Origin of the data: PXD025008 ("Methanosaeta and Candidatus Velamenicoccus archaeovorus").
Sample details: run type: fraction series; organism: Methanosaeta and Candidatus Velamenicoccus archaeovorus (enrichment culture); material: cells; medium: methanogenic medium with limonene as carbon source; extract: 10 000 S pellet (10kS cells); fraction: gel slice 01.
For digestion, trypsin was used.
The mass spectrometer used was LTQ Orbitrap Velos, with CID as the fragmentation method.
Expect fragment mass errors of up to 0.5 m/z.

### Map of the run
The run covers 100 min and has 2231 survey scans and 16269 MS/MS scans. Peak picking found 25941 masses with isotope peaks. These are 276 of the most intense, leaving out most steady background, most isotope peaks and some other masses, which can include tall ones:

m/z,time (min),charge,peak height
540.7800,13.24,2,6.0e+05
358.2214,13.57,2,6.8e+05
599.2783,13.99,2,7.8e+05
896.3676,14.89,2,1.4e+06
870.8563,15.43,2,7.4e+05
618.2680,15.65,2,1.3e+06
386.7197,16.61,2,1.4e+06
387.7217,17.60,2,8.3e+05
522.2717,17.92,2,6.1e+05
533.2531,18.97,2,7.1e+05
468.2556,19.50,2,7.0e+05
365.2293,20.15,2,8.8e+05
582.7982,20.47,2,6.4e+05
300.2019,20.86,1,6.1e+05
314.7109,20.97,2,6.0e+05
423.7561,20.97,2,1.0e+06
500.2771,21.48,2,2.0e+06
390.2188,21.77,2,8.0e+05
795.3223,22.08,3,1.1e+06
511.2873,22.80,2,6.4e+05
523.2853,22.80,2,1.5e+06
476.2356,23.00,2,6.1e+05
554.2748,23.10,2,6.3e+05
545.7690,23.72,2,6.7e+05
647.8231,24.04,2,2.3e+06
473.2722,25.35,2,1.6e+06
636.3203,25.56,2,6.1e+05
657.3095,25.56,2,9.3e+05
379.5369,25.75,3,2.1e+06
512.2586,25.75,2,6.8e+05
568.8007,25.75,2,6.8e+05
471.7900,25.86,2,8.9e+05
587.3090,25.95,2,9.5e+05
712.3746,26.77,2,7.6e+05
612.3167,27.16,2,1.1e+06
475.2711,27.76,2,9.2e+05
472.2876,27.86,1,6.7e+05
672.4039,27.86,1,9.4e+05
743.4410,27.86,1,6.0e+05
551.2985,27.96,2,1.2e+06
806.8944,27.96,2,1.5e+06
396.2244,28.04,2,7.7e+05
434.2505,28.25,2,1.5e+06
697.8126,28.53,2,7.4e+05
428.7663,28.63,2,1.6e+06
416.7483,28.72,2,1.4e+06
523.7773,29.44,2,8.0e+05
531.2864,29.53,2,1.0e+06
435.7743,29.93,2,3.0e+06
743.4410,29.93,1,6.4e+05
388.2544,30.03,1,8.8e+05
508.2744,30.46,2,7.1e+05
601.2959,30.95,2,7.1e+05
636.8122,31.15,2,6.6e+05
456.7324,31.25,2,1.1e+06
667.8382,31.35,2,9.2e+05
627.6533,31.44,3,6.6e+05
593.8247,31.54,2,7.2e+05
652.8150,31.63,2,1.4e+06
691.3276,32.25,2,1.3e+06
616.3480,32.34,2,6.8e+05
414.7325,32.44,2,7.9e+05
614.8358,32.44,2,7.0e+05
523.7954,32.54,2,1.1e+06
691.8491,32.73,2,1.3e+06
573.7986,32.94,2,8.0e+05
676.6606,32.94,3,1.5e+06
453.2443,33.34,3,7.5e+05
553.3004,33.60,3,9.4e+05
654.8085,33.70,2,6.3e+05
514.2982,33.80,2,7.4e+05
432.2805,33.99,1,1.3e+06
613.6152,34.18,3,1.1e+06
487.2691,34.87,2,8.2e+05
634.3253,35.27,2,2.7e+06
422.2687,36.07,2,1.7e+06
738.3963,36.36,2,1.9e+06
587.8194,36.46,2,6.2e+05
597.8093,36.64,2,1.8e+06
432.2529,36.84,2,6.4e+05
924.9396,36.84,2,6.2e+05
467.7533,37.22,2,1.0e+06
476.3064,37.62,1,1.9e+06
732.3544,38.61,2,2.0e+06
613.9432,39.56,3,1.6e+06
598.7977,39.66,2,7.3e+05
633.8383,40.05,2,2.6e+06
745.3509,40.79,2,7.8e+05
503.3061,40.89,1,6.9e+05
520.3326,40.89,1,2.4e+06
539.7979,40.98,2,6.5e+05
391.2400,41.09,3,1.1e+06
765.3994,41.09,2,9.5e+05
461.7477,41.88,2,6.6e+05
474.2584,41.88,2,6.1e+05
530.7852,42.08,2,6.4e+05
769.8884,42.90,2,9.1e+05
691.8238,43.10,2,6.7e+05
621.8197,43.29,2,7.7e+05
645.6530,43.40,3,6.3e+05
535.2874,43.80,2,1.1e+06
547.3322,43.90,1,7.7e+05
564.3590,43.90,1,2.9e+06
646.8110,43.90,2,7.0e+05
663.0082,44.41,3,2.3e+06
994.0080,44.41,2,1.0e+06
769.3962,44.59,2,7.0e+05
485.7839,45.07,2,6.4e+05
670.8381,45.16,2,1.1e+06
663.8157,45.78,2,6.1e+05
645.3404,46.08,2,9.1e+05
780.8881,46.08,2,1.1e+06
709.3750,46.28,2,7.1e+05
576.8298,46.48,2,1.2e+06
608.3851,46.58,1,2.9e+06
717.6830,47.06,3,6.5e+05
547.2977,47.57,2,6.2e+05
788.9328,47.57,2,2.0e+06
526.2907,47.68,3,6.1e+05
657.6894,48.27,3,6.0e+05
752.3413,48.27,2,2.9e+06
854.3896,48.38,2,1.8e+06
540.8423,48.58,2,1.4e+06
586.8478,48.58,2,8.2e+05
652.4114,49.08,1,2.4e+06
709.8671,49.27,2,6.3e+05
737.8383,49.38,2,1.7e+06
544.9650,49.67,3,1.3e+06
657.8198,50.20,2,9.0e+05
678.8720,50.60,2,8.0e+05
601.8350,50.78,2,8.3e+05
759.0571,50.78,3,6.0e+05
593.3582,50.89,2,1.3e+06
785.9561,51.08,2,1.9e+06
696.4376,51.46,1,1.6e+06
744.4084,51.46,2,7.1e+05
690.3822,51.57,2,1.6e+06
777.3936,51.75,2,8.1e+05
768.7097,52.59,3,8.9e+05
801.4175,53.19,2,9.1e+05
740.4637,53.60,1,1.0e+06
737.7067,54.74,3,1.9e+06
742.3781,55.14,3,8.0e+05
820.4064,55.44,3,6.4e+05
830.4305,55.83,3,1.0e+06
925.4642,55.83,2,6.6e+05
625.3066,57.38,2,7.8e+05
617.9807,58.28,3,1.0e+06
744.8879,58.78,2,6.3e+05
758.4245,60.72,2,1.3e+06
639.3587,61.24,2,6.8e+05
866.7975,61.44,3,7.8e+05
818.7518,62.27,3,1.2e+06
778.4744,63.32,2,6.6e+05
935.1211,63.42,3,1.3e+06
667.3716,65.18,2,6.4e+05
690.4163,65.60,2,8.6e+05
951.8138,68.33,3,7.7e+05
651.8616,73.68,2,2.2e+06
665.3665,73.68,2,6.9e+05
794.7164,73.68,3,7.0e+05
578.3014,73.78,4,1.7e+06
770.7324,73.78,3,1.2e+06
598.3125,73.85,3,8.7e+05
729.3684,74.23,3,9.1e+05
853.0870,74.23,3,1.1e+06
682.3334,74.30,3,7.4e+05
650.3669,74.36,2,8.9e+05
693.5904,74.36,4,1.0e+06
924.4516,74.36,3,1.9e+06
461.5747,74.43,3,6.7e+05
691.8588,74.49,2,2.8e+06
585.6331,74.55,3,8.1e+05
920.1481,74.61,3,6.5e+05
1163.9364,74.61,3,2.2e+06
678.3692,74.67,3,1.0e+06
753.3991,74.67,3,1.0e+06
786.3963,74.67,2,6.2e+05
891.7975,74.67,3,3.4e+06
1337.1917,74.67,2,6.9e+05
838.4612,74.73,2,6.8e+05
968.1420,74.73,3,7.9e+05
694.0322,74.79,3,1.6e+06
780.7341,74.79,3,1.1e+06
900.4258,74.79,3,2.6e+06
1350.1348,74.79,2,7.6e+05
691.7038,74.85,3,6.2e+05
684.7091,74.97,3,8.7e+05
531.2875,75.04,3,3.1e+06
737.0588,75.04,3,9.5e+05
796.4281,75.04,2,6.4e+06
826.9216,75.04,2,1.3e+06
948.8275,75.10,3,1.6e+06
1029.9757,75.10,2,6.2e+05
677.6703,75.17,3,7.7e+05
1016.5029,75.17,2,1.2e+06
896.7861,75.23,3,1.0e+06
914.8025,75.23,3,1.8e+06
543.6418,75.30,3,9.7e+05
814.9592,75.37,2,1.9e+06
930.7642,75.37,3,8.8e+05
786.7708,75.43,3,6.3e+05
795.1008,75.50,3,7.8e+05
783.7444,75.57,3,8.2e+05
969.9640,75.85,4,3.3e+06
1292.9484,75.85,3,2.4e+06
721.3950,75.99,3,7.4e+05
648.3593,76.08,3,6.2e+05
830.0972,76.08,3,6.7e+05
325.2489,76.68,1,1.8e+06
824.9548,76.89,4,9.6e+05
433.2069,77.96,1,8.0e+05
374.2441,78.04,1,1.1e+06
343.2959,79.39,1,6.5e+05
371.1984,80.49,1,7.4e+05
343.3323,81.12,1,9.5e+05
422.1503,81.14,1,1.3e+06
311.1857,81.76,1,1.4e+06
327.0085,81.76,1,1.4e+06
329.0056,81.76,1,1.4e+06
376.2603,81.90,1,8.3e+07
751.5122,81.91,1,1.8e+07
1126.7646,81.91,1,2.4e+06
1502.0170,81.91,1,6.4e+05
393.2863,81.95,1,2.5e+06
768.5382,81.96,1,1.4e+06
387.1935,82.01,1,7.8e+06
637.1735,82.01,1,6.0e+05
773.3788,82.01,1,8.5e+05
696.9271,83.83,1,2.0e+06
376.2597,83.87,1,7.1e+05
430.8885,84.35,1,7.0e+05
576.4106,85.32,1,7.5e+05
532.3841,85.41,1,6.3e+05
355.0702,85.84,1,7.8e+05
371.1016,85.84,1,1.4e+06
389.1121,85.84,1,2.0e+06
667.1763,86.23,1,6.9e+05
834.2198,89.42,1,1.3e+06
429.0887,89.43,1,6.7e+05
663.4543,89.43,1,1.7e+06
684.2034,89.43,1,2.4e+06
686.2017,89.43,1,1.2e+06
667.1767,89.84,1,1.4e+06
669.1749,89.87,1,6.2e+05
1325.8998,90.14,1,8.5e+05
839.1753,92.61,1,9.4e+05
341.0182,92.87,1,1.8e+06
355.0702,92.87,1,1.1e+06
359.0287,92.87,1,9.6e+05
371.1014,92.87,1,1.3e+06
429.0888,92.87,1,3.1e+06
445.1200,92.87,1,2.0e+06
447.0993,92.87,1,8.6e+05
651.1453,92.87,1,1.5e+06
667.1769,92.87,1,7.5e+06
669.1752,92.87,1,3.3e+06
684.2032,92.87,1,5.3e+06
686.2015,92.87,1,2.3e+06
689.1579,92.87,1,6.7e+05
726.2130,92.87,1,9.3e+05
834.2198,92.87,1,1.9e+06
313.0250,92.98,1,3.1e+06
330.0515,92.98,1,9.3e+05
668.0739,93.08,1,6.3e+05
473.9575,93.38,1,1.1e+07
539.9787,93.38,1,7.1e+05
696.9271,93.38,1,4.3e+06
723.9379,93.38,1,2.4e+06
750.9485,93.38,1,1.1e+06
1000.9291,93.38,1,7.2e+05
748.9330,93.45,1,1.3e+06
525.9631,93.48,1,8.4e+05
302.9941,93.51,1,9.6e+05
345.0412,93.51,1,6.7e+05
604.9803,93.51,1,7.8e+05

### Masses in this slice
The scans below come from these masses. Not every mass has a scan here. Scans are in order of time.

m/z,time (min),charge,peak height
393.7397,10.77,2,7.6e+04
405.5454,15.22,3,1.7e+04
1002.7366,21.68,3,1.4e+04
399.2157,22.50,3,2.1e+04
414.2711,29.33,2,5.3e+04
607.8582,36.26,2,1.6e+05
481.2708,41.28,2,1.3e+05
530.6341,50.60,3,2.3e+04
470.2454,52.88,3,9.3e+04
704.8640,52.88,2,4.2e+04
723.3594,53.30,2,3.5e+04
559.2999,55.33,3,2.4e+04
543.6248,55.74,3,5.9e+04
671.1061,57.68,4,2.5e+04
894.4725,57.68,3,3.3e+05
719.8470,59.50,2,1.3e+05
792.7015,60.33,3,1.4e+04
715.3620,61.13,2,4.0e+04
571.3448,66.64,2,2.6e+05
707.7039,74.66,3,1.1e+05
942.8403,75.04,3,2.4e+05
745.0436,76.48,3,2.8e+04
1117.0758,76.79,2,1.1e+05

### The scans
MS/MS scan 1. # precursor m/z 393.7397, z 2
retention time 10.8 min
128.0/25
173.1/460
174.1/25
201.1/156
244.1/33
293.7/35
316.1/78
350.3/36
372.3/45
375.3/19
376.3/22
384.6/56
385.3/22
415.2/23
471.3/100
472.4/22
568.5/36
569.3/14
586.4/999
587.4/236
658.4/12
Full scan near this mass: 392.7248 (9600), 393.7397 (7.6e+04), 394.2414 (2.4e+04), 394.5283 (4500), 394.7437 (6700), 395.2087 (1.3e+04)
Top candidate: SIDVKPK (0.99)
Identified fragments:
| m/z | ion |
|---|---|
| 173.1 | a2 |
| 201.1 | b2 |
| 244.1 | y2 |
| 293.7 | y5++ |
| 316.1 | b3 |
| 350.3 | y6++ |
| 372.3 | y3 |
| 415.2 | b4 |
| 471.3 | y4 |
| 472.4 | y4 isotope |
| 568.5 | y5-H2O |
| 586.4 | y5 |
| 587.4 | y5 isotope |

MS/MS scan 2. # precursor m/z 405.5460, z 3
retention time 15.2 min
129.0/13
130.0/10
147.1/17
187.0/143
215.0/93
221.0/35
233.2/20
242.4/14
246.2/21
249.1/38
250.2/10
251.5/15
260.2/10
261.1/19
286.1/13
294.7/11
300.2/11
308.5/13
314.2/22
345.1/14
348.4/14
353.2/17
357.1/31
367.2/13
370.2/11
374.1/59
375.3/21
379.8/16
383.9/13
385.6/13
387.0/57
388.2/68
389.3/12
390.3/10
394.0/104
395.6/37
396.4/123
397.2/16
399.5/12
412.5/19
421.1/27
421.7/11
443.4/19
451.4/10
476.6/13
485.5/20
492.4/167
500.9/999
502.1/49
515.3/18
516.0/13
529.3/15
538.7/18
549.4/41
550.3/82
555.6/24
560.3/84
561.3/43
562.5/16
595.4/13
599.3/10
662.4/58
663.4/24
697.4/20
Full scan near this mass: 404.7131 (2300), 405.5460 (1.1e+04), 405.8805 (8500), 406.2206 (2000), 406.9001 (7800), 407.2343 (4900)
Top candidate: DVDRLNQQAR (0.99)
Identified fragments:
| m/z | ion |
|---|---|
| 187.0 | a2 |
| 215.0 | b2 |
| 246.2 | y2 |
| 374.1 | y3 |
| 421.1 | b7++ |
| 500.9 | y8++ |
| 550.3 | y9++ |

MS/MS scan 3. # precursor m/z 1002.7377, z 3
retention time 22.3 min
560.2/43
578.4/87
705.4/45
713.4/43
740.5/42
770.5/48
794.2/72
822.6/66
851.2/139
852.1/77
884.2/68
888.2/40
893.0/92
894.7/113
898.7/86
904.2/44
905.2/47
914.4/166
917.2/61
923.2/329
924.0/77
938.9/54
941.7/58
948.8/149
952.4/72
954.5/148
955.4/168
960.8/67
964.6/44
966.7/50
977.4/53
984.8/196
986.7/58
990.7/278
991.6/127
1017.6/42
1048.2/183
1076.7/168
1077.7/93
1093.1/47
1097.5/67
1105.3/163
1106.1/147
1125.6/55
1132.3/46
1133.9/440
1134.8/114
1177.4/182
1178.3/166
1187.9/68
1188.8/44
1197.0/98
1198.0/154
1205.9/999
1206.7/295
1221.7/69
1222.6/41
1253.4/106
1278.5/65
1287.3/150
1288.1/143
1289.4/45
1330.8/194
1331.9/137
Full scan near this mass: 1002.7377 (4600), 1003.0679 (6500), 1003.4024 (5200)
Top candidate: not identified

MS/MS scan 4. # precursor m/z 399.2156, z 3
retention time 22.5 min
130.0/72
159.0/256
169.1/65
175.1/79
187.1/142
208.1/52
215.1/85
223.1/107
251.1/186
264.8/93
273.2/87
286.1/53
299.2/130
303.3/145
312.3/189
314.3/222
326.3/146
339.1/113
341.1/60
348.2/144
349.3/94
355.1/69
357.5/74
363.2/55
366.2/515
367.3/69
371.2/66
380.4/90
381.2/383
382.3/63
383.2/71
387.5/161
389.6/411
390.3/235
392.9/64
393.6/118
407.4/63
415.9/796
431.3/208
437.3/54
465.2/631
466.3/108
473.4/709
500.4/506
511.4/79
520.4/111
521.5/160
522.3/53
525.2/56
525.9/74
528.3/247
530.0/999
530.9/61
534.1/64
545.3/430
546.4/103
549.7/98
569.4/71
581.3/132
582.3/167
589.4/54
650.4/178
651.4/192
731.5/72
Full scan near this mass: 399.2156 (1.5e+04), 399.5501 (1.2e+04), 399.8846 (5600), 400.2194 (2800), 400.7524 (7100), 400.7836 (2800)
Top candidate: HLDVWNQKR (0.99)
Identified fragments:
| m/z | ion |
|---|---|
| 159.0 | imm(W) |
| 175.1 | y1 |
| 223.1 | a2 |
| 251.1 | b2 |
| 273.2 | y4++ |
| 303.3 | y2 |
| 326.3 | b5++ |
| 348.2 | b3-H2O |
| 366.2 | b3 or y5++ |
| 383.2 | b6++ |
| 415.9 | y6++ |
| 431.3 | y3 |
| 465.2 | b4 |
| 466.3 | b4 isotope |
| 473.4 | y7++ |
| 511.4 | b8++ |
| 528.3 | y4-NH3 |
| 530.0 | y8++ |
| 545.3 | y4 |
| 546.4 | y4 isotope |
| 651.4 | b5 |
| 731.5 | y5 |

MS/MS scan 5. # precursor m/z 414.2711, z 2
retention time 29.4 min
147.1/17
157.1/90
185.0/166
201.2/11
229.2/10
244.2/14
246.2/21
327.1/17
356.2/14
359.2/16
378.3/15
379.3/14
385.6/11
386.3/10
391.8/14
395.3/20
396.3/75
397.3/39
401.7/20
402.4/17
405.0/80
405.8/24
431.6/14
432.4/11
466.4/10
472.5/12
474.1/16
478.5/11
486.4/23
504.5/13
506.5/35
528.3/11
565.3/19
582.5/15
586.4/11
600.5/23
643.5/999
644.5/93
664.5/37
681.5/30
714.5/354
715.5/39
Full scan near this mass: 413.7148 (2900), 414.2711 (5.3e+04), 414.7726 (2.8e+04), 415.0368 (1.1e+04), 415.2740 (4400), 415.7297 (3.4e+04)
Top candidate: IAGNILVK (0.99)
Identified fragments:
| m/z | ion |
|---|---|
| 157.1 | a2 |
| 185.0 | b2 |
| 246.2 | y2 |
| 643.5 | y6 |
| 644.5 | y6 isotope |
| 664.5 | b7-NH3 |
| 681.5 | b7 |
| 714.5 | y7 |
| 715.5 | y7 isotope |

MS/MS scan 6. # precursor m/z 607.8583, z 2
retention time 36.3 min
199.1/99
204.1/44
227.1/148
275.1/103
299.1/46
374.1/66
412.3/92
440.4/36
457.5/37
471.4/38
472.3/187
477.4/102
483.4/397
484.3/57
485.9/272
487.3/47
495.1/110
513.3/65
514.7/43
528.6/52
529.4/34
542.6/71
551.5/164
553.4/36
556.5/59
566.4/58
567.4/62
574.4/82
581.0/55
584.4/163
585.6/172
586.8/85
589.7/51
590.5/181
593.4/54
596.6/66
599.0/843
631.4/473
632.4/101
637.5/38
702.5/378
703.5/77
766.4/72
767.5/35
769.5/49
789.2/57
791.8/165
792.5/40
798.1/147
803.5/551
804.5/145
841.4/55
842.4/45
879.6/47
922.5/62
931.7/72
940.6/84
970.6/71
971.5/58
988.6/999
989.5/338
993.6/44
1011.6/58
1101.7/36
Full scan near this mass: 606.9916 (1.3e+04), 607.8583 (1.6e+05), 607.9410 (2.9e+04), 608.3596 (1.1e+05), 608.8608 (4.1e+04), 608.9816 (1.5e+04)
Top candidate: ILGQTAGSLVAGK (0.99)
Identified fragments:
| m/z | ion |
|---|---|
| 199.1 | a2 |
| 204.1 | y2 |
| 227.1 | b2 |
| 275.1 | y3 |
| 374.1 | y4 |
| 412.3 | b4 |
| 485.9 | y11-H2O++ |
| 487.3 | y5 |
| 495.1 | y11++ |
| 513.3 | b5 |
| 551.5 | y12++ |
| 566.4 | b6-H2O |
| 567.4 | b6-NH3 |
| 574.4 | y6 |
| 584.4 | b6 |
| 599.0 | precursor-H2O++ |
| 631.4 | y7 |
| 632.4 | y7 isotope |
| 702.5 | y8 |
| 703.5 | y8 isotope |
| 803.5 | y9 |
| 804.5 | y9 isotope |
| 841.4 | b9 |
| 922.5 | b10-H2O |
| 931.7 | y10 |
| 940.6 | b10 |
| 970.6 | y11-H2O |
| 988.6 | y11 |
| 989.5 | y11 isotope |
| 993.6 | b11-H2O |
| 1011.6 | b11 |
| 1101.7 | y12 |

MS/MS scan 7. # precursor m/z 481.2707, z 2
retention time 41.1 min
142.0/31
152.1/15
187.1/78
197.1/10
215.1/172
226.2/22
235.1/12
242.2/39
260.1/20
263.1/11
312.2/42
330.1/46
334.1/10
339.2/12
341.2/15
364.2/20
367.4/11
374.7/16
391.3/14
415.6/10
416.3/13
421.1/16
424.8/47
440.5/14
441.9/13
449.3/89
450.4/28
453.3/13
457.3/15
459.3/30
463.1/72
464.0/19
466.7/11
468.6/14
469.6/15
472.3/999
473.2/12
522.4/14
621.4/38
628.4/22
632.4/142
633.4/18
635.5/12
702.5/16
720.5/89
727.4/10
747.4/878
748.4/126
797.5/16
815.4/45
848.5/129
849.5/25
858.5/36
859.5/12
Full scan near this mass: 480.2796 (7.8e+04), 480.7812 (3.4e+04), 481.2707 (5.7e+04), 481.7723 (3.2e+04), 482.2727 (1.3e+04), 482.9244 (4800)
Top candidate: LTDFPQLK (0.99)
Identified fragments:
| m/z | ion |
|---|---|
| 187.1 | a2 |
| 215.1 | b2 |
| 242.2 | y2-H2O |
| 260.1 | y2 |
| 312.2 | b3-H2O |
| 330.1 | b3 |
| 424.8 | y7++ |
| 449.3 | a4 |
| 459.3 | b4-H2O |
| 472.3 | precursor-H2O++ |
| 632.4 | y5 |
| 633.4 | y5 isotope |
| 747.4 | y6 |
| 748.4 | y6 isotope |
| 815.4 | b7 |
| 848.5 | y7 |
| 849.5 | y7 isotope |

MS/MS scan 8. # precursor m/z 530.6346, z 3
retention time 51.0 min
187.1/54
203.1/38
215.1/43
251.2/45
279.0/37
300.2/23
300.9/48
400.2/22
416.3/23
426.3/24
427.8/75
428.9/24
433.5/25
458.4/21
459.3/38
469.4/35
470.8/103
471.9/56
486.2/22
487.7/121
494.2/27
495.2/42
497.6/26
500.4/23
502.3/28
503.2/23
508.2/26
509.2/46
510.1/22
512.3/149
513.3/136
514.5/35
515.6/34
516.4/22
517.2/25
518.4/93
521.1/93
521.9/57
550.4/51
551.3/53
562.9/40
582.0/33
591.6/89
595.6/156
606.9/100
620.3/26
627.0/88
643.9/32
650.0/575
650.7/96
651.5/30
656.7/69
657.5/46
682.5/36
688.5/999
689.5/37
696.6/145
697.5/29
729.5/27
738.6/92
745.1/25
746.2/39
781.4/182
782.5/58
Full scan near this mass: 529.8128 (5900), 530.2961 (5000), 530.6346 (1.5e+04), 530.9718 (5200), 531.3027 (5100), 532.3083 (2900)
Top candidate: TLYILDETKIPQR (0.98)
Identified fragments:
| m/z | ion |
|---|---|
| 187.1 | a2 |
| 215.1 | b2 |
| 400.2 | y3 |
| 606.9 | y10++ |
| 688.5 | y11++ |

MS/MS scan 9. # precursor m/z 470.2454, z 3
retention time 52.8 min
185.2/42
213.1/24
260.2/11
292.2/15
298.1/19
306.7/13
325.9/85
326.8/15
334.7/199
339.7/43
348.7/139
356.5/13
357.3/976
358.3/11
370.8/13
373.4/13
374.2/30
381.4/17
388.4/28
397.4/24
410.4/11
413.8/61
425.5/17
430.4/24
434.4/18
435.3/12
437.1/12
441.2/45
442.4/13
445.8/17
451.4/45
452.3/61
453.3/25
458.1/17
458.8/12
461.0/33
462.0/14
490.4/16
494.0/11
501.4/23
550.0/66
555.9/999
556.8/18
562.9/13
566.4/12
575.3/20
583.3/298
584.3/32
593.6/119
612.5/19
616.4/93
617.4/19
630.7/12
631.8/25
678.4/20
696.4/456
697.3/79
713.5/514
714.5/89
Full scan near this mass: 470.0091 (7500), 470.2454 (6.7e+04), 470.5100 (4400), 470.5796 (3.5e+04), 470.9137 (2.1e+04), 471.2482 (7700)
Top candidate: HSWGDLPDAGLIK (0.99)
Identified fragments:
| m/z | ion |
|---|---|
| 348.7 | b6++ |
| 357.3 | y7++ |
| 397.4 | b7++ |
| 413.8 | y8++ |
| 430.4 | y4 |
| 501.4 | y5 |
| 575.3 | b11++ |
| 583.3 | b5 |
| 584.3 | b5 isotope |
| 616.4 | y6 |
| 617.4 | y6 isotope |
| 631.8 | b12++ |
| 696.4 | b6 |
| 697.3 | b6 isotope |
| 713.5 | y7 |
| 714.5 | y7 isotope |

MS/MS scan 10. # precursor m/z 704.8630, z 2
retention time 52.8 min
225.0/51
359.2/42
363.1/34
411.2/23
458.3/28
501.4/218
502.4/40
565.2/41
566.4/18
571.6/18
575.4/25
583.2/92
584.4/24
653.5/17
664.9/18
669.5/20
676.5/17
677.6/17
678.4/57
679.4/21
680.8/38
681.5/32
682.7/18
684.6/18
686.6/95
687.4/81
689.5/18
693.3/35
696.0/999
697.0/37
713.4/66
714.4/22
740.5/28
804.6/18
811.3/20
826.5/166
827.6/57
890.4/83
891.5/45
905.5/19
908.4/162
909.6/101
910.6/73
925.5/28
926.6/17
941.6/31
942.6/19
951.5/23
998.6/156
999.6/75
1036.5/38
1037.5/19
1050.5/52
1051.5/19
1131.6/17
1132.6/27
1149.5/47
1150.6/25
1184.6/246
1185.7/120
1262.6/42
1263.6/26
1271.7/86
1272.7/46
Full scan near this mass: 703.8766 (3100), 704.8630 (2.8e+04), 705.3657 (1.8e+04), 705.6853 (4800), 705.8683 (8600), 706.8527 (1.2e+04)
The same neutral mass as scan 9, at another charge and at about the same time. Recurring here: scan 9's b5, y5 and y7.
Top candidate: HSWGDLPDAGLIK (0.99)
Identified fragments:
| m/z | ion |
|---|---|
| 225.0 | b2 |
| 411.2 | b3 |
| 501.4 | y5 |
| 502.4 | y5 isotope |
| 565.2 | b5-H2O |
| 566.4 | b5-H2O isotope |
| 583.2 | b5 |
| 584.4 | b5 isotope |
| 678.4 | b6-H2O |
| 679.4 | b6-H2O isotope |
| 696.0 | precursor-H2O++ |
| 713.4 | y7 |
| 714.4 | y7 isotope |
| 826.5 | y8 |
| 827.6 | y8 isotope |
| 890.4 | b8-H2O |
| 891.5 | b8-H2O isotope |
| 908.4 | b8 |
| 941.6 | y9 |
| 942.6 | y9 isotope |
| 951.5 | a9 |
| 998.6 | y10 |
| 999.6 | y10 isotope |
| 1036.5 | b10 |
| 1037.5 | b10 isotope |
| 1131.6 | b11-H2O |
| 1149.5 | b11 |
| 1150.6 | b11 isotope |
| 1184.6 | y11 |
| 1185.7 | y11 isotope |
| 1262.6 | b12 |
| 1263.6 | b12 isotope |
| 1271.7 | y12 |
| 1272.7 | y12 isotope |

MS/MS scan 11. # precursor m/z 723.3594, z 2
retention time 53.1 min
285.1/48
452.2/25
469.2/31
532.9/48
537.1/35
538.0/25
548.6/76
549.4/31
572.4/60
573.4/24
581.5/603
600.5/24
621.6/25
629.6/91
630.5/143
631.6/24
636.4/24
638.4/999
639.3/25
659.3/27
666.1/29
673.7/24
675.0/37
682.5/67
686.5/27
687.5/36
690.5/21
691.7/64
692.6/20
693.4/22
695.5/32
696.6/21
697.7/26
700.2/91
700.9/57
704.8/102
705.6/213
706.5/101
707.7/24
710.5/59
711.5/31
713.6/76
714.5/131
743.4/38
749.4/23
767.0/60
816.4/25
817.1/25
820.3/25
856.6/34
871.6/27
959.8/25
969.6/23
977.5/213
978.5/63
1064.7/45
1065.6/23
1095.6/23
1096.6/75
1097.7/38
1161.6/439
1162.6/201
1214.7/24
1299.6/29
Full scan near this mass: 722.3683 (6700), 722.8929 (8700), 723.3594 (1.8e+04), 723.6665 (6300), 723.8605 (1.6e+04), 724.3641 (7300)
Top candidate: GINPSPYM(+15.99)FYLK (0.90)
Identified fragments:
| m/z | ion |
|---|---|
| 285.1 | b3 |
| 452.2 | b5-NH3 |
| 469.2 | b5 |
| 581.5 | y9++ |
| 629.6 | y10-H2O++ |
| 638.4 | y10++ |
| 700.2 | y5-NH3 |
| 714.5 | precursor-H2O++ |
| 977.5 | y7 |
| 978.5 | y7 isotope |
| 1064.7 | y8 |
| 1065.6 | y8 isotope |
| 1161.6 | y9 |
| 1162.6 | y9 isotope |
| 1299.6 | b11 |

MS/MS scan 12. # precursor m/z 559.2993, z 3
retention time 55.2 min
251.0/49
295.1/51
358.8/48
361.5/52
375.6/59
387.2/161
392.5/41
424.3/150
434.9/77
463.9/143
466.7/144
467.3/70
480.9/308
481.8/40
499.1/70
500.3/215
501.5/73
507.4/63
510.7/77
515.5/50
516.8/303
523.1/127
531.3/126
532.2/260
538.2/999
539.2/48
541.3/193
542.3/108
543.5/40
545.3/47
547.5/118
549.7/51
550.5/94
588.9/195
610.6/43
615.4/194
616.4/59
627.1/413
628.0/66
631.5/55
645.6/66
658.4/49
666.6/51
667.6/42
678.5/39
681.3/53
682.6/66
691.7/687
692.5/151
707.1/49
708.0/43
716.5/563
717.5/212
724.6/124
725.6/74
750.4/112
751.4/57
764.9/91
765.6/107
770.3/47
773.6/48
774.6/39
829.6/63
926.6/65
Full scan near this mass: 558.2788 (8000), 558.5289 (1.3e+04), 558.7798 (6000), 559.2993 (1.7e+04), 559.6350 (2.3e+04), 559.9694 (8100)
Top candidate: M(+15.99)M(+15.99)EGRLPITDILVR (0.99)
Identified fragments:
| m/z | ion |
|---|---|
| 295.1 | b2 |
| 387.2 | y3 |
| 424.3 | b7++ or b3 |
| 463.9 | y8++ |
| 480.9 | b8++ |
| 500.3 | y4 |
| 501.5 | y4 isotope |
| 531.3 | b9++ |
| 588.9 | b10++ |
| 615.4 | y5 |
| 616.4 | y5 isotope |
| 627.1 | y11++ |
| 645.6 | b11++ |
| 691.7 | y12++ |
| 716.5 | y6 |
| 717.5 | y6 isotope |
| 750.4 | b6 |
| 764.9 | y13++ |
| 829.6 | y7 |
| 926.6 | y8 |

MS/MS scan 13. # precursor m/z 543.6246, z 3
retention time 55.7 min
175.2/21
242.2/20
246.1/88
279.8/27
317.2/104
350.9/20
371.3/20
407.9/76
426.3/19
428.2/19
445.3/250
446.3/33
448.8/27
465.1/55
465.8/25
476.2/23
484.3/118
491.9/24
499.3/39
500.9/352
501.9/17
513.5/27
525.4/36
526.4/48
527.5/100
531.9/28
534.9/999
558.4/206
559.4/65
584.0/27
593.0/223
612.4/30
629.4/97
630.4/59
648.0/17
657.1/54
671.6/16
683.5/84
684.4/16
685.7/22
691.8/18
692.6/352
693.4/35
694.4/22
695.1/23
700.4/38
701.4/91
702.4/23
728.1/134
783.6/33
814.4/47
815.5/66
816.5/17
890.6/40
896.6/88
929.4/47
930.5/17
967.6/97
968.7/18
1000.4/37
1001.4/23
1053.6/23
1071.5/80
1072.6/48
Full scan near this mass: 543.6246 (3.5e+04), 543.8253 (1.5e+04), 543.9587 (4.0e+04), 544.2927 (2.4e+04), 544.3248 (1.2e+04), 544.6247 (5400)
Top candidate: LQTDTAALDAALQAAR (0.99)
Identified fragments:
| m/z | ion |
|---|---|
| 175.2 | y1 |
| 242.2 | b2 |
| 246.1 | y2 |
| 279.8 | y5++ |
| 317.2 | y3 |
| 350.9 | y7++ |
| 407.9 | b8++ |
| 445.3 | y4 |
| 446.3 | y4 isotope |
| 527.5 | b11-H2O++ or y11-NH3++ |
| 558.4 | y5 |
| 593.0 | b12++ |
| 629.4 | y6 |
| 657.1 | b13++ |
| 692.6 | b14++ |
| 700.4 | y7 |
| 701.4 | b7 |
| 702.4 | b7 isotope |
| 728.1 | b15++ |
| 814.4 | b8 |
| 815.5 | y8 |
| 816.5 | y8 isotope |
| 929.4 | b9 |
| 930.5 | b9 isotope |
| 1071.5 | b11 |
| 1072.6 | b11 isotope |

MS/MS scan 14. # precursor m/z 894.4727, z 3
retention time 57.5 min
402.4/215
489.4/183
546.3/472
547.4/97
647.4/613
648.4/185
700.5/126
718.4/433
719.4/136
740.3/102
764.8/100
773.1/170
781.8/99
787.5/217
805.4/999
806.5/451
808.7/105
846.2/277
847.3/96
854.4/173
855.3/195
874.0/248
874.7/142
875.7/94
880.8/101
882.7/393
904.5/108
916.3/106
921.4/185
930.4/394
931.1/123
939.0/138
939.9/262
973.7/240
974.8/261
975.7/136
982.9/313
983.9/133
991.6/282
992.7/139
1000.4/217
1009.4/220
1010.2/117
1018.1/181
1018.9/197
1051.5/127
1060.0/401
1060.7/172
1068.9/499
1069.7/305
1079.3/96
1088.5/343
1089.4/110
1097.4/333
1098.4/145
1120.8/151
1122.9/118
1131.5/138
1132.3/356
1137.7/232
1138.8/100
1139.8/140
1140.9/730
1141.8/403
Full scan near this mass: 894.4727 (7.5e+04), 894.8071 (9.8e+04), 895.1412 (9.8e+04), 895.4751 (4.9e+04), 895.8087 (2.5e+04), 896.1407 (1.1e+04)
Top candidate: VKYLAQGTLYPDVIESVSATGSPSAK (0.90)
Identified fragments:
| m/z | ion |
|---|---|
| 402.4 | y4 |
| 489.4 | y5 |
| 546.3 | y6 |
| 547.4 | y6 isotope |
| 647.4 | y7 |
| 648.4 | y7 isotope |
| 718.4 | y8 |
| 719.4 | y8 isotope |
| 781.8 | b14++ |
| 787.5 | y9-H2O |
| 805.4 | y9 |
| 806.5 | y9 isotope |
| 904.5 | y10 |
| 982.9 | b18++ |
| 991.6 | y11 |
| 992.7 | y11 isotope |
| 1018.1 | b19++ |
| 1068.9 | b20++ |
| 1097.4 | b21++ |
| 1120.8 | y12 or b10-NH3 |
| 1137.7 | b10 |
| 1138.8 | b10 isotope |
| 1140.9 | b22++ |

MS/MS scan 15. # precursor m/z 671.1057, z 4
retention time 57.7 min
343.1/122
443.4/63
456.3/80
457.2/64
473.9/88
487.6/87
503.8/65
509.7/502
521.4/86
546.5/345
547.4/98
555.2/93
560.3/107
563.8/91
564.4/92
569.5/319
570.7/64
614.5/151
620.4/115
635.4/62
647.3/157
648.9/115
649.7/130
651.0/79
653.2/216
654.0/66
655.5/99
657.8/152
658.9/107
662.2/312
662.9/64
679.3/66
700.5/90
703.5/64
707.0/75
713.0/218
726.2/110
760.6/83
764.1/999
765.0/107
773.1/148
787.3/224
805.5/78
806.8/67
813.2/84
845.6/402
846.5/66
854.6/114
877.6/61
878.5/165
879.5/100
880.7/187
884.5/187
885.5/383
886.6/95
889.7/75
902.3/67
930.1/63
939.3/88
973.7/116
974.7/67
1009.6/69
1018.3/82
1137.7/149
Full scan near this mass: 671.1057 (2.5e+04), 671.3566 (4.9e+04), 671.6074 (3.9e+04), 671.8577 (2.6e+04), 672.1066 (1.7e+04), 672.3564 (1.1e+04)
The same neutral mass as scan 14, at another charge and at about the same time. The peaks in common include scan 14's b10, b19++, y6, y7 and y9.
Top candidate: VKYLAQGTLYPDVIESVSATGSPSAK (0.90)
Identified fragments:
| m/z | ion |
|---|---|
| 546.5 | y6 |
| 547.4 | y6 isotope |
| 569.5 | b10++ |
| 647.3 | y7 |
| 700.5 | y8-H2O |
| 703.5 | b6 |
| 760.6 | b7 |
| 764.1 | y16-H2O++ |
| 805.5 | y9 |
| 845.6 | y17-H2O++ or b15++ |
| 854.6 | y17++ |
| 880.7 | b16-H2O++ |
| 889.7 | b16++ |
| 930.1 | b17-H2O++ |
| 939.3 | b17++ |
| 1018.3 | b19++ |
| 1137.7 | b10 |

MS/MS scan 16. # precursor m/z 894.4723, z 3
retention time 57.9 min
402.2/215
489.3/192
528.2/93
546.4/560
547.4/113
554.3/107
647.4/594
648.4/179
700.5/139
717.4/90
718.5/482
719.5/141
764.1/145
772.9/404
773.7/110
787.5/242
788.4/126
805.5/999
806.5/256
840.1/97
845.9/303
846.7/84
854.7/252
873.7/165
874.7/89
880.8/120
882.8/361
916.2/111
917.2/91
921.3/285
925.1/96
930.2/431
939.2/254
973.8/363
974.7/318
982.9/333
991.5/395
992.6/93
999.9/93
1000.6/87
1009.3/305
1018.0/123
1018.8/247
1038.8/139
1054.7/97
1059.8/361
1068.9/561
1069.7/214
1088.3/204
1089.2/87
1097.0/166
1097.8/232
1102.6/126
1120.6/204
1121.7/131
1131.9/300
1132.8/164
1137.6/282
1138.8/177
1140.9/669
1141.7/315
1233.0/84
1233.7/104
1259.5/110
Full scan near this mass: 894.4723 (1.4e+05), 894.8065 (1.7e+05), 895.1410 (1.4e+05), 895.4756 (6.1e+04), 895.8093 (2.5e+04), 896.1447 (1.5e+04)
The same precursor as scan 14 and at about the same time. Recurring here: scan 14's b22++, y4, y5, y6, y7, y8, y9 and y11.
Top candidate: VKYLAQGTLYPDVIESVSATGSPSAK (0.99)
Identified fragments:
| m/z | ion |
|---|---|
| 402.2 | y4 |
| 489.3 | y5 |
| 546.4 | y6 |
| 547.4 | y6 isotope |
| 647.4 | y7 |
| 648.4 | y7 isotope |
| 700.5 | y8-H2O |
| 718.5 | y8 |
| 719.5 | y8 isotope |
| 772.9 | y16++ |
| 787.5 | y9-H2O |
| 805.5 | y9 |
| 806.5 | y9 isotope |
| 845.9 | b15++ |
| 854.7 | y17++ |
| 930.2 | b17-H2O++ |
| 939.2 | b17++ |
| 973.8 | b18-H2O++ |
| 982.9 | b18++ |
| 991.5 | y11 |
| 992.6 | y11 isotope |
| 1009.3 | b19-H2O++ |
| 1059.8 | b20-H2O++ |
| 1068.9 | b20++ |
| 1102.6 | y12-H2O |
| 1120.6 | y12 |
| 1121.7 | y12 isotope |
| 1140.9 | b22++ |
| 1233.0 | b24++ |
| 1233.7 | y13 |

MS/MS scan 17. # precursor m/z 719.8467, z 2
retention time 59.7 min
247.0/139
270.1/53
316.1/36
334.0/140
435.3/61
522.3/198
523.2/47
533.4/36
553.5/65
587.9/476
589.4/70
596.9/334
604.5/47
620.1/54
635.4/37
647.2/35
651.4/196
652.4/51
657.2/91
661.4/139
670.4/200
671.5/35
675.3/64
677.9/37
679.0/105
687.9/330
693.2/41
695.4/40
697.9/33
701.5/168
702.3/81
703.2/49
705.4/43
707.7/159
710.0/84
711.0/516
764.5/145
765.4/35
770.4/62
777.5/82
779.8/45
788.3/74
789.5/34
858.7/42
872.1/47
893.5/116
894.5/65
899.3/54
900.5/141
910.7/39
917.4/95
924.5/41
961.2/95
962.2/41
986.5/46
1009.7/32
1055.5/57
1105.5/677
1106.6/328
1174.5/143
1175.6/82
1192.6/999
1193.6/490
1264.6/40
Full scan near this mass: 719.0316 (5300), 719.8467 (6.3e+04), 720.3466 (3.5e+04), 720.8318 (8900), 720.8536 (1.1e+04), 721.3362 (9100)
Top candidate: VM(+15.99)SPDELESFLR (0.99)
Identified fragments:
| m/z | ion |
|---|---|
| 247.0 | b2 |
| 270.1 | y2-H2O |
| 316.1 | b3-H2O |
| 334.0 | b3 |
| 435.3 | y3 |
| 522.3 | y4 |
| 523.2 | y4 isotope |
| 553.5 | y9++ |
| 587.9 | y10-H2O++ |
| 596.9 | y10++ |
| 651.4 | y5 |
| 652.4 | y5 isotope |
| 657.2 | b6-H2O |
| 661.4 | y11-H2O++ |
| 670.4 | y11++ |
| 675.3 | b6 |
| 711.0 | precursor-H2O++ |
| 764.5 | y6 |
| 765.4 | y6 isotope |
| 770.4 | b7-H2O |
| 788.3 | b7 |
| 893.5 | y7 |
| 894.5 | y7 isotope |
| 917.4 | b8 |
| 986.5 | b9-H2O |
| 1105.5 | y9 |
| 1106.6 | y9 isotope |
| 1174.5 | y10-H2O |
| 1192.6 | y10 |
| 1193.6 | y10 isotope |
| 1264.6 | b11 |

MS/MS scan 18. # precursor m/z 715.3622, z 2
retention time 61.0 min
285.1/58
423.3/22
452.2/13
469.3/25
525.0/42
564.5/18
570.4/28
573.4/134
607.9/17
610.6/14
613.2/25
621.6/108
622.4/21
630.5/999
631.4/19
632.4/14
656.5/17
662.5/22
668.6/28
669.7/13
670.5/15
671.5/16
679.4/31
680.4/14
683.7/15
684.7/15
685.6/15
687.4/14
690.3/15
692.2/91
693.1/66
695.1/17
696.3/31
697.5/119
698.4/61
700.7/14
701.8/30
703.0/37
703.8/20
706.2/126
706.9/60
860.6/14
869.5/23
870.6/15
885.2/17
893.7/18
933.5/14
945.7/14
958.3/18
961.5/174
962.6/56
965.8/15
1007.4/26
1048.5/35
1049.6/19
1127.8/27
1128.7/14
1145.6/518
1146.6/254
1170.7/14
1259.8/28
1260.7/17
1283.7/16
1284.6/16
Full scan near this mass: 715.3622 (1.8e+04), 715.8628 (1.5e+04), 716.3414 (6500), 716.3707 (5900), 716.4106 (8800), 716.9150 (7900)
Compared with scan 11, the neutral mass is about 15.99 Da lighter. The peaks in common include that scan's b3 and b5. Moved by the same mass, divided by the ion's charge: that scan's y7 to 961.5, y8 to 1048.5, y9 to 1145.6, y9++ to 573.4, y10++ to 630.5.
Top candidate: GINPSPYMFYLK (0.99)
Identified fragments:
| m/z | ion |
|---|---|
| 285.1 | b3 |
| 423.3 | y3 |
| 469.3 | b5 |
| 525.0 | y8++ |
| 570.4 | y4 |
| 573.4 | y9++ |
| 621.6 | y10-H2O++ |
| 630.5 | y10++ |
| 706.2 | precursor-H2O++ |
| 961.5 | y7 |
| 962.6 | y7 isotope |
| 1007.4 | b9 |
| 1048.5 | y8 |
| 1049.6 | y8 isotope |
| 1145.6 | y9 |
| 1146.6 | y9 isotope |
| 1259.8 | y10 |
| 1260.7 | y10 isotope |

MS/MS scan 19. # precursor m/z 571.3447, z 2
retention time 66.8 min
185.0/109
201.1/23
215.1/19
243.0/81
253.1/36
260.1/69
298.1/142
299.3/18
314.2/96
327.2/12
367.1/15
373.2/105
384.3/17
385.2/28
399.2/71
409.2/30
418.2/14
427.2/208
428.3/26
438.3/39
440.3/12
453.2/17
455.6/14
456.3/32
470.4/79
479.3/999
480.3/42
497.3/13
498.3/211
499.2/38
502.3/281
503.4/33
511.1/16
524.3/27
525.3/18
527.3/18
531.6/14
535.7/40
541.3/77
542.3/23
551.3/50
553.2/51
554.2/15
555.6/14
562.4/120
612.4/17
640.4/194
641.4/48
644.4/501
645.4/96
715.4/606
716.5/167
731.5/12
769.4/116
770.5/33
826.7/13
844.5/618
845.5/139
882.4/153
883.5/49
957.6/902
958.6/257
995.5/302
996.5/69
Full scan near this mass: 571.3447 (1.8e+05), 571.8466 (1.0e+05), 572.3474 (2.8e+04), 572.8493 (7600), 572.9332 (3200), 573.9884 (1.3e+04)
Top candidate: AILEAAAELLK (0.99)
Identified fragments:
| m/z | ion |
|---|---|
| 185.0 | b2 |
| 260.1 | y2 |
| 298.1 | b3 |
| 373.2 | y3 |
| 399.2 | a4 |
| 409.2 | b4-H2O |
| 427.2 | b4 |
| 428.3 | b4 isotope |
| 479.3 | y9++ |
| 498.3 | b5 |
| 499.2 | b5 isotope |
| 502.3 | y4 |
| 503.4 | y4 isotope |
| 535.7 | y10++ |
| 541.3 | a6 |
| 551.3 | b6-H2O |
| 562.4 | precursor-H2O++ |
| 640.4 | b7 |
| 641.4 | b7 isotope |
| 644.4 | y6 |
| 645.4 | y6 isotope |
| 715.4 | y7 |
| 716.5 | y7 isotope |
| 769.4 | b8 |
| 770.5 | b8 isotope |
| 844.5 | y8 |
| 845.5 | y8 isotope |
| 882.4 | b9 |
| 883.5 | b9 isotope |
| 957.6 | y9 |
| 958.6 | y9 isotope |
| 995.5 | b10 |
| 996.5 | b10 isotope |

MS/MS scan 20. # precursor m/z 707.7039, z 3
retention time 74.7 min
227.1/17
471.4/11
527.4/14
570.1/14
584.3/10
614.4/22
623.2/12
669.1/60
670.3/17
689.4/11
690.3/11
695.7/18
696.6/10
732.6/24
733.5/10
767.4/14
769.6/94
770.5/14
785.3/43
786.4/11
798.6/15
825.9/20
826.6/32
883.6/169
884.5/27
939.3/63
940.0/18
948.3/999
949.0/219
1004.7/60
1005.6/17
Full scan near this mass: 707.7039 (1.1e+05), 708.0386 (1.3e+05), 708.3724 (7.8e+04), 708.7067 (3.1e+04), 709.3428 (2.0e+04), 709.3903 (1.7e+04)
Top candidate: LIEDIEYTVEDLKNDLAK (0.90)
Identified fragments:
| m/z | ion |
|---|---|
| 614.4 | y11-H2O++ |
| 769.6 | y13++ |
| 883.6 | y15++ |
| 948.3 | y16++ |
| 1004.7 | y17++ |

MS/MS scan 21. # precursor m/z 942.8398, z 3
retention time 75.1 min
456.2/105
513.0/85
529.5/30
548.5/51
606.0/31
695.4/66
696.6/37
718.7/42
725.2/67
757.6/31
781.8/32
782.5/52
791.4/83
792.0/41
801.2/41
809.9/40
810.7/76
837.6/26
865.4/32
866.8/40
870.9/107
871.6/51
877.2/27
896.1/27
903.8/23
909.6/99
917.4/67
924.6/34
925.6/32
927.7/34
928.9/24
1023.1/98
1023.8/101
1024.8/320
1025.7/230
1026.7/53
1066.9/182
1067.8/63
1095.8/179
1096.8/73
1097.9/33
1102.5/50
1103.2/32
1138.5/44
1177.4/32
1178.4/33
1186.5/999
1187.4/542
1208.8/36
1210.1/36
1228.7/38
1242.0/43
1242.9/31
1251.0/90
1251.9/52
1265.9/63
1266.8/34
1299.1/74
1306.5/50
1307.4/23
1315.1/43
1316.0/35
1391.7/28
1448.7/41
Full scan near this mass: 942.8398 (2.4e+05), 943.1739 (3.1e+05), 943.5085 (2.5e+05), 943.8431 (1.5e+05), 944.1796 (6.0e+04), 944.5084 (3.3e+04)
Top candidate: TPQEPAASPDSFYGLGIAPGILDILKR (0.99)
Identified fragments:
| m/z | ion |
|---|---|
| 456.2 | b4 |
| 513.0 | y9++ |
| 529.5 | y4 |
| 695.4 | b7 |
| 718.7 | y14++ |
| 757.6 | y6 |
| 782.5 | b8 |
| 791.4 | y23+++ or y15-H2O++ |
| 809.9 | b16++ |
| 870.9 | y25-H2O+++ or y7 |
| 909.6 | y26+++ or y8-H2O |
| 927.7 | y8 |
| 928.9 | y8 isotope |
| 1023.1 | y19++ |
| 1024.8 | y9 |
| 1025.7 | y9 isotope |
| 1066.9 | y20++ |
| 1095.8 | y10 |
| 1096.8 | y10 isotope |
| 1186.5 | y23++ |
| 1208.8 | y11 |
| 1228.7 | b12 |
| 1251.0 | y24++ |
| 1265.9 | y12 |
| 1266.8 | y12 isotope |
| 1391.7 | b13 |
| 1448.7 | b14 |

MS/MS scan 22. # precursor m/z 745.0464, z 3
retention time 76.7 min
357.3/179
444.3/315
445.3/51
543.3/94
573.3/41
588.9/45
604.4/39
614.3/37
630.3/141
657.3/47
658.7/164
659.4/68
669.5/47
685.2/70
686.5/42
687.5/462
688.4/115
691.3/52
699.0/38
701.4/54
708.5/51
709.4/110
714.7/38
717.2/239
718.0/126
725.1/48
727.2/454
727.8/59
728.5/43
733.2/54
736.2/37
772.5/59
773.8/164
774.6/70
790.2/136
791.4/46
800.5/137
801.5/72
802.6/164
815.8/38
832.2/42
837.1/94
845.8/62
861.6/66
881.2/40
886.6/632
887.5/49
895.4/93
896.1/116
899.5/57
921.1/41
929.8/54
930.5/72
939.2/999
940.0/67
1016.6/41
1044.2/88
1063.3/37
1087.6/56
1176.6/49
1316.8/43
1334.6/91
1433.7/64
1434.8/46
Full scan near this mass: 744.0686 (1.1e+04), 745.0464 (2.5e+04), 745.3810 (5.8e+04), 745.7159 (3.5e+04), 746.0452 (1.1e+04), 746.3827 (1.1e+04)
Top candidate: MDDLESVASDLSAVLGSVSPIK (0.99)
Identified fragments:
| m/z | ion |
|---|---|
| 357.3 | y3 |
| 444.3 | y4 |
| 445.3 | y4 isotope |
| 543.3 | y5 |
| 588.9 | b11++ |
| 604.4 | b5 |
| 630.3 | y6 |
| 658.7 | b13-H2O++ |
| 687.5 | y7 |
| 688.4 | y7 isotope |
| 691.3 | b6 |
| 717.2 | b14++ |
| 773.8 | b15++ |
| 790.2 | b7 |
| 791.4 | b7 isotope |
| 800.5 | y8 |
| 801.5 | y8 isotope |
| 802.6 | b16++ |
| 837.1 | b17-H2O++ |
| 886.6 | b18-H2O++ |
| 895.4 | b18++ |
| 899.5 | y9 |
| 939.2 | b19++ |
| 1044.2 | b21++ |
| 1063.3 | b10 |
| 1176.6 | b11 |
| 1334.6 | b13 |
| 1433.7 | b14 |
| 1434.8 | b14 isotope |

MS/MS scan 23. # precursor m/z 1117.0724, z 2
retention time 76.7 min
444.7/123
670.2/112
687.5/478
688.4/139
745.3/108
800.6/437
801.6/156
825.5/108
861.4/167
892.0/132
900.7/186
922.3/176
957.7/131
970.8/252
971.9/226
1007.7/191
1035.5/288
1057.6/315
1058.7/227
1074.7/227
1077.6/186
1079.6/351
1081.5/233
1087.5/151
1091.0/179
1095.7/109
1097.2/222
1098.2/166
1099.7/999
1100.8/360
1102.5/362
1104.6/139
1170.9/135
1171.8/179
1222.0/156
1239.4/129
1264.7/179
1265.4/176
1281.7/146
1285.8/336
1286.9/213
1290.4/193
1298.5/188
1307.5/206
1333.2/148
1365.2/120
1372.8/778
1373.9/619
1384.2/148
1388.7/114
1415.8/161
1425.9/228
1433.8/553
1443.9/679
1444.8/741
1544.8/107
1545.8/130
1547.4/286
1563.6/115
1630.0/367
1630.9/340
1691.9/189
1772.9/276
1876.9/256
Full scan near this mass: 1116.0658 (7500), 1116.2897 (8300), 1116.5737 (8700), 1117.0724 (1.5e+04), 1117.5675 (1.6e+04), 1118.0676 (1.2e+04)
Same neutral mass as scan 22, at another charge and at about the same time. Shared peaks include that scan's b14, y7 and y8.
Top candidate: MDDLESVASDLSAVLGSVSPIK (0.90)
Identified fragments:
| m/z | ion |
|---|---|
| 687.5 | y7 |
| 688.4 | y7 isotope |
| 800.6 | y8 |
| 801.6 | y8 isotope |
| 861.4 | b8 |
| 970.8 | y10 |
| 1035.5 | a10 |
| 1057.6 | y11 |
| 1058.7 | y11 isotope |
| 1170.9 | y12 |
| 1285.8 | y13 |
| 1286.9 | y13 isotope |
| 1372.8 | y14 |
| 1373.9 | y14 isotope |
| 1425.9 | y15-H2O |
| 1433.8 | b14 |
| 1443.9 | y15 |
| 1444.8 | y15 isotope |
| 1630.0 | y17 |
| 1630.9 | y17 isotope |
| 1876.9 | b19 |

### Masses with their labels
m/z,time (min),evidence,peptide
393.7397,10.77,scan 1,SIDVKPK
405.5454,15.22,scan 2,DVDRLNQQAR
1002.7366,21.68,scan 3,unknown
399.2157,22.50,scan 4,HLDVWNQKR
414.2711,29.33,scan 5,IAGNILVK
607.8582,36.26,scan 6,ILGQTAGSLVAGK
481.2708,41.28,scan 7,LTDFPQLK
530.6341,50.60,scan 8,TLYILDETKIPQR
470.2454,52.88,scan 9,HSWGDLPDAGLIK
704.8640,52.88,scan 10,HSWGDLPDAGLIK
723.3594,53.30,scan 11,GINPSPYM(+15.99)FYLK
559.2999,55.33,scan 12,M(+15.99)M(+15.99)EGRLPITDILVR
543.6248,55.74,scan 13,LQTDTAALDAALQAAR
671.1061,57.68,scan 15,VKYLAQGTLYPDVIESVSATGSPSAK
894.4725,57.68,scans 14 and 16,VKYLAQGTLYPDVIESVSATGSPSAK
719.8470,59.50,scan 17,VM(+15.99)SPDELESFLR
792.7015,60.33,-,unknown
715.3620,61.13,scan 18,GINPSPYMFYLK
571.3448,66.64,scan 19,AILEAAAELLK
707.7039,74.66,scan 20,LIEDIEYTVEDLKNDLAK
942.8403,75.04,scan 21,TPQEPAASPDSFYGLGIAPGILDILKR
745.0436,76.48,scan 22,MDDLESVASDLSAVLGSVSPIK
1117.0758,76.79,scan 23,MDDLESVASDLSAVLGSVSPIK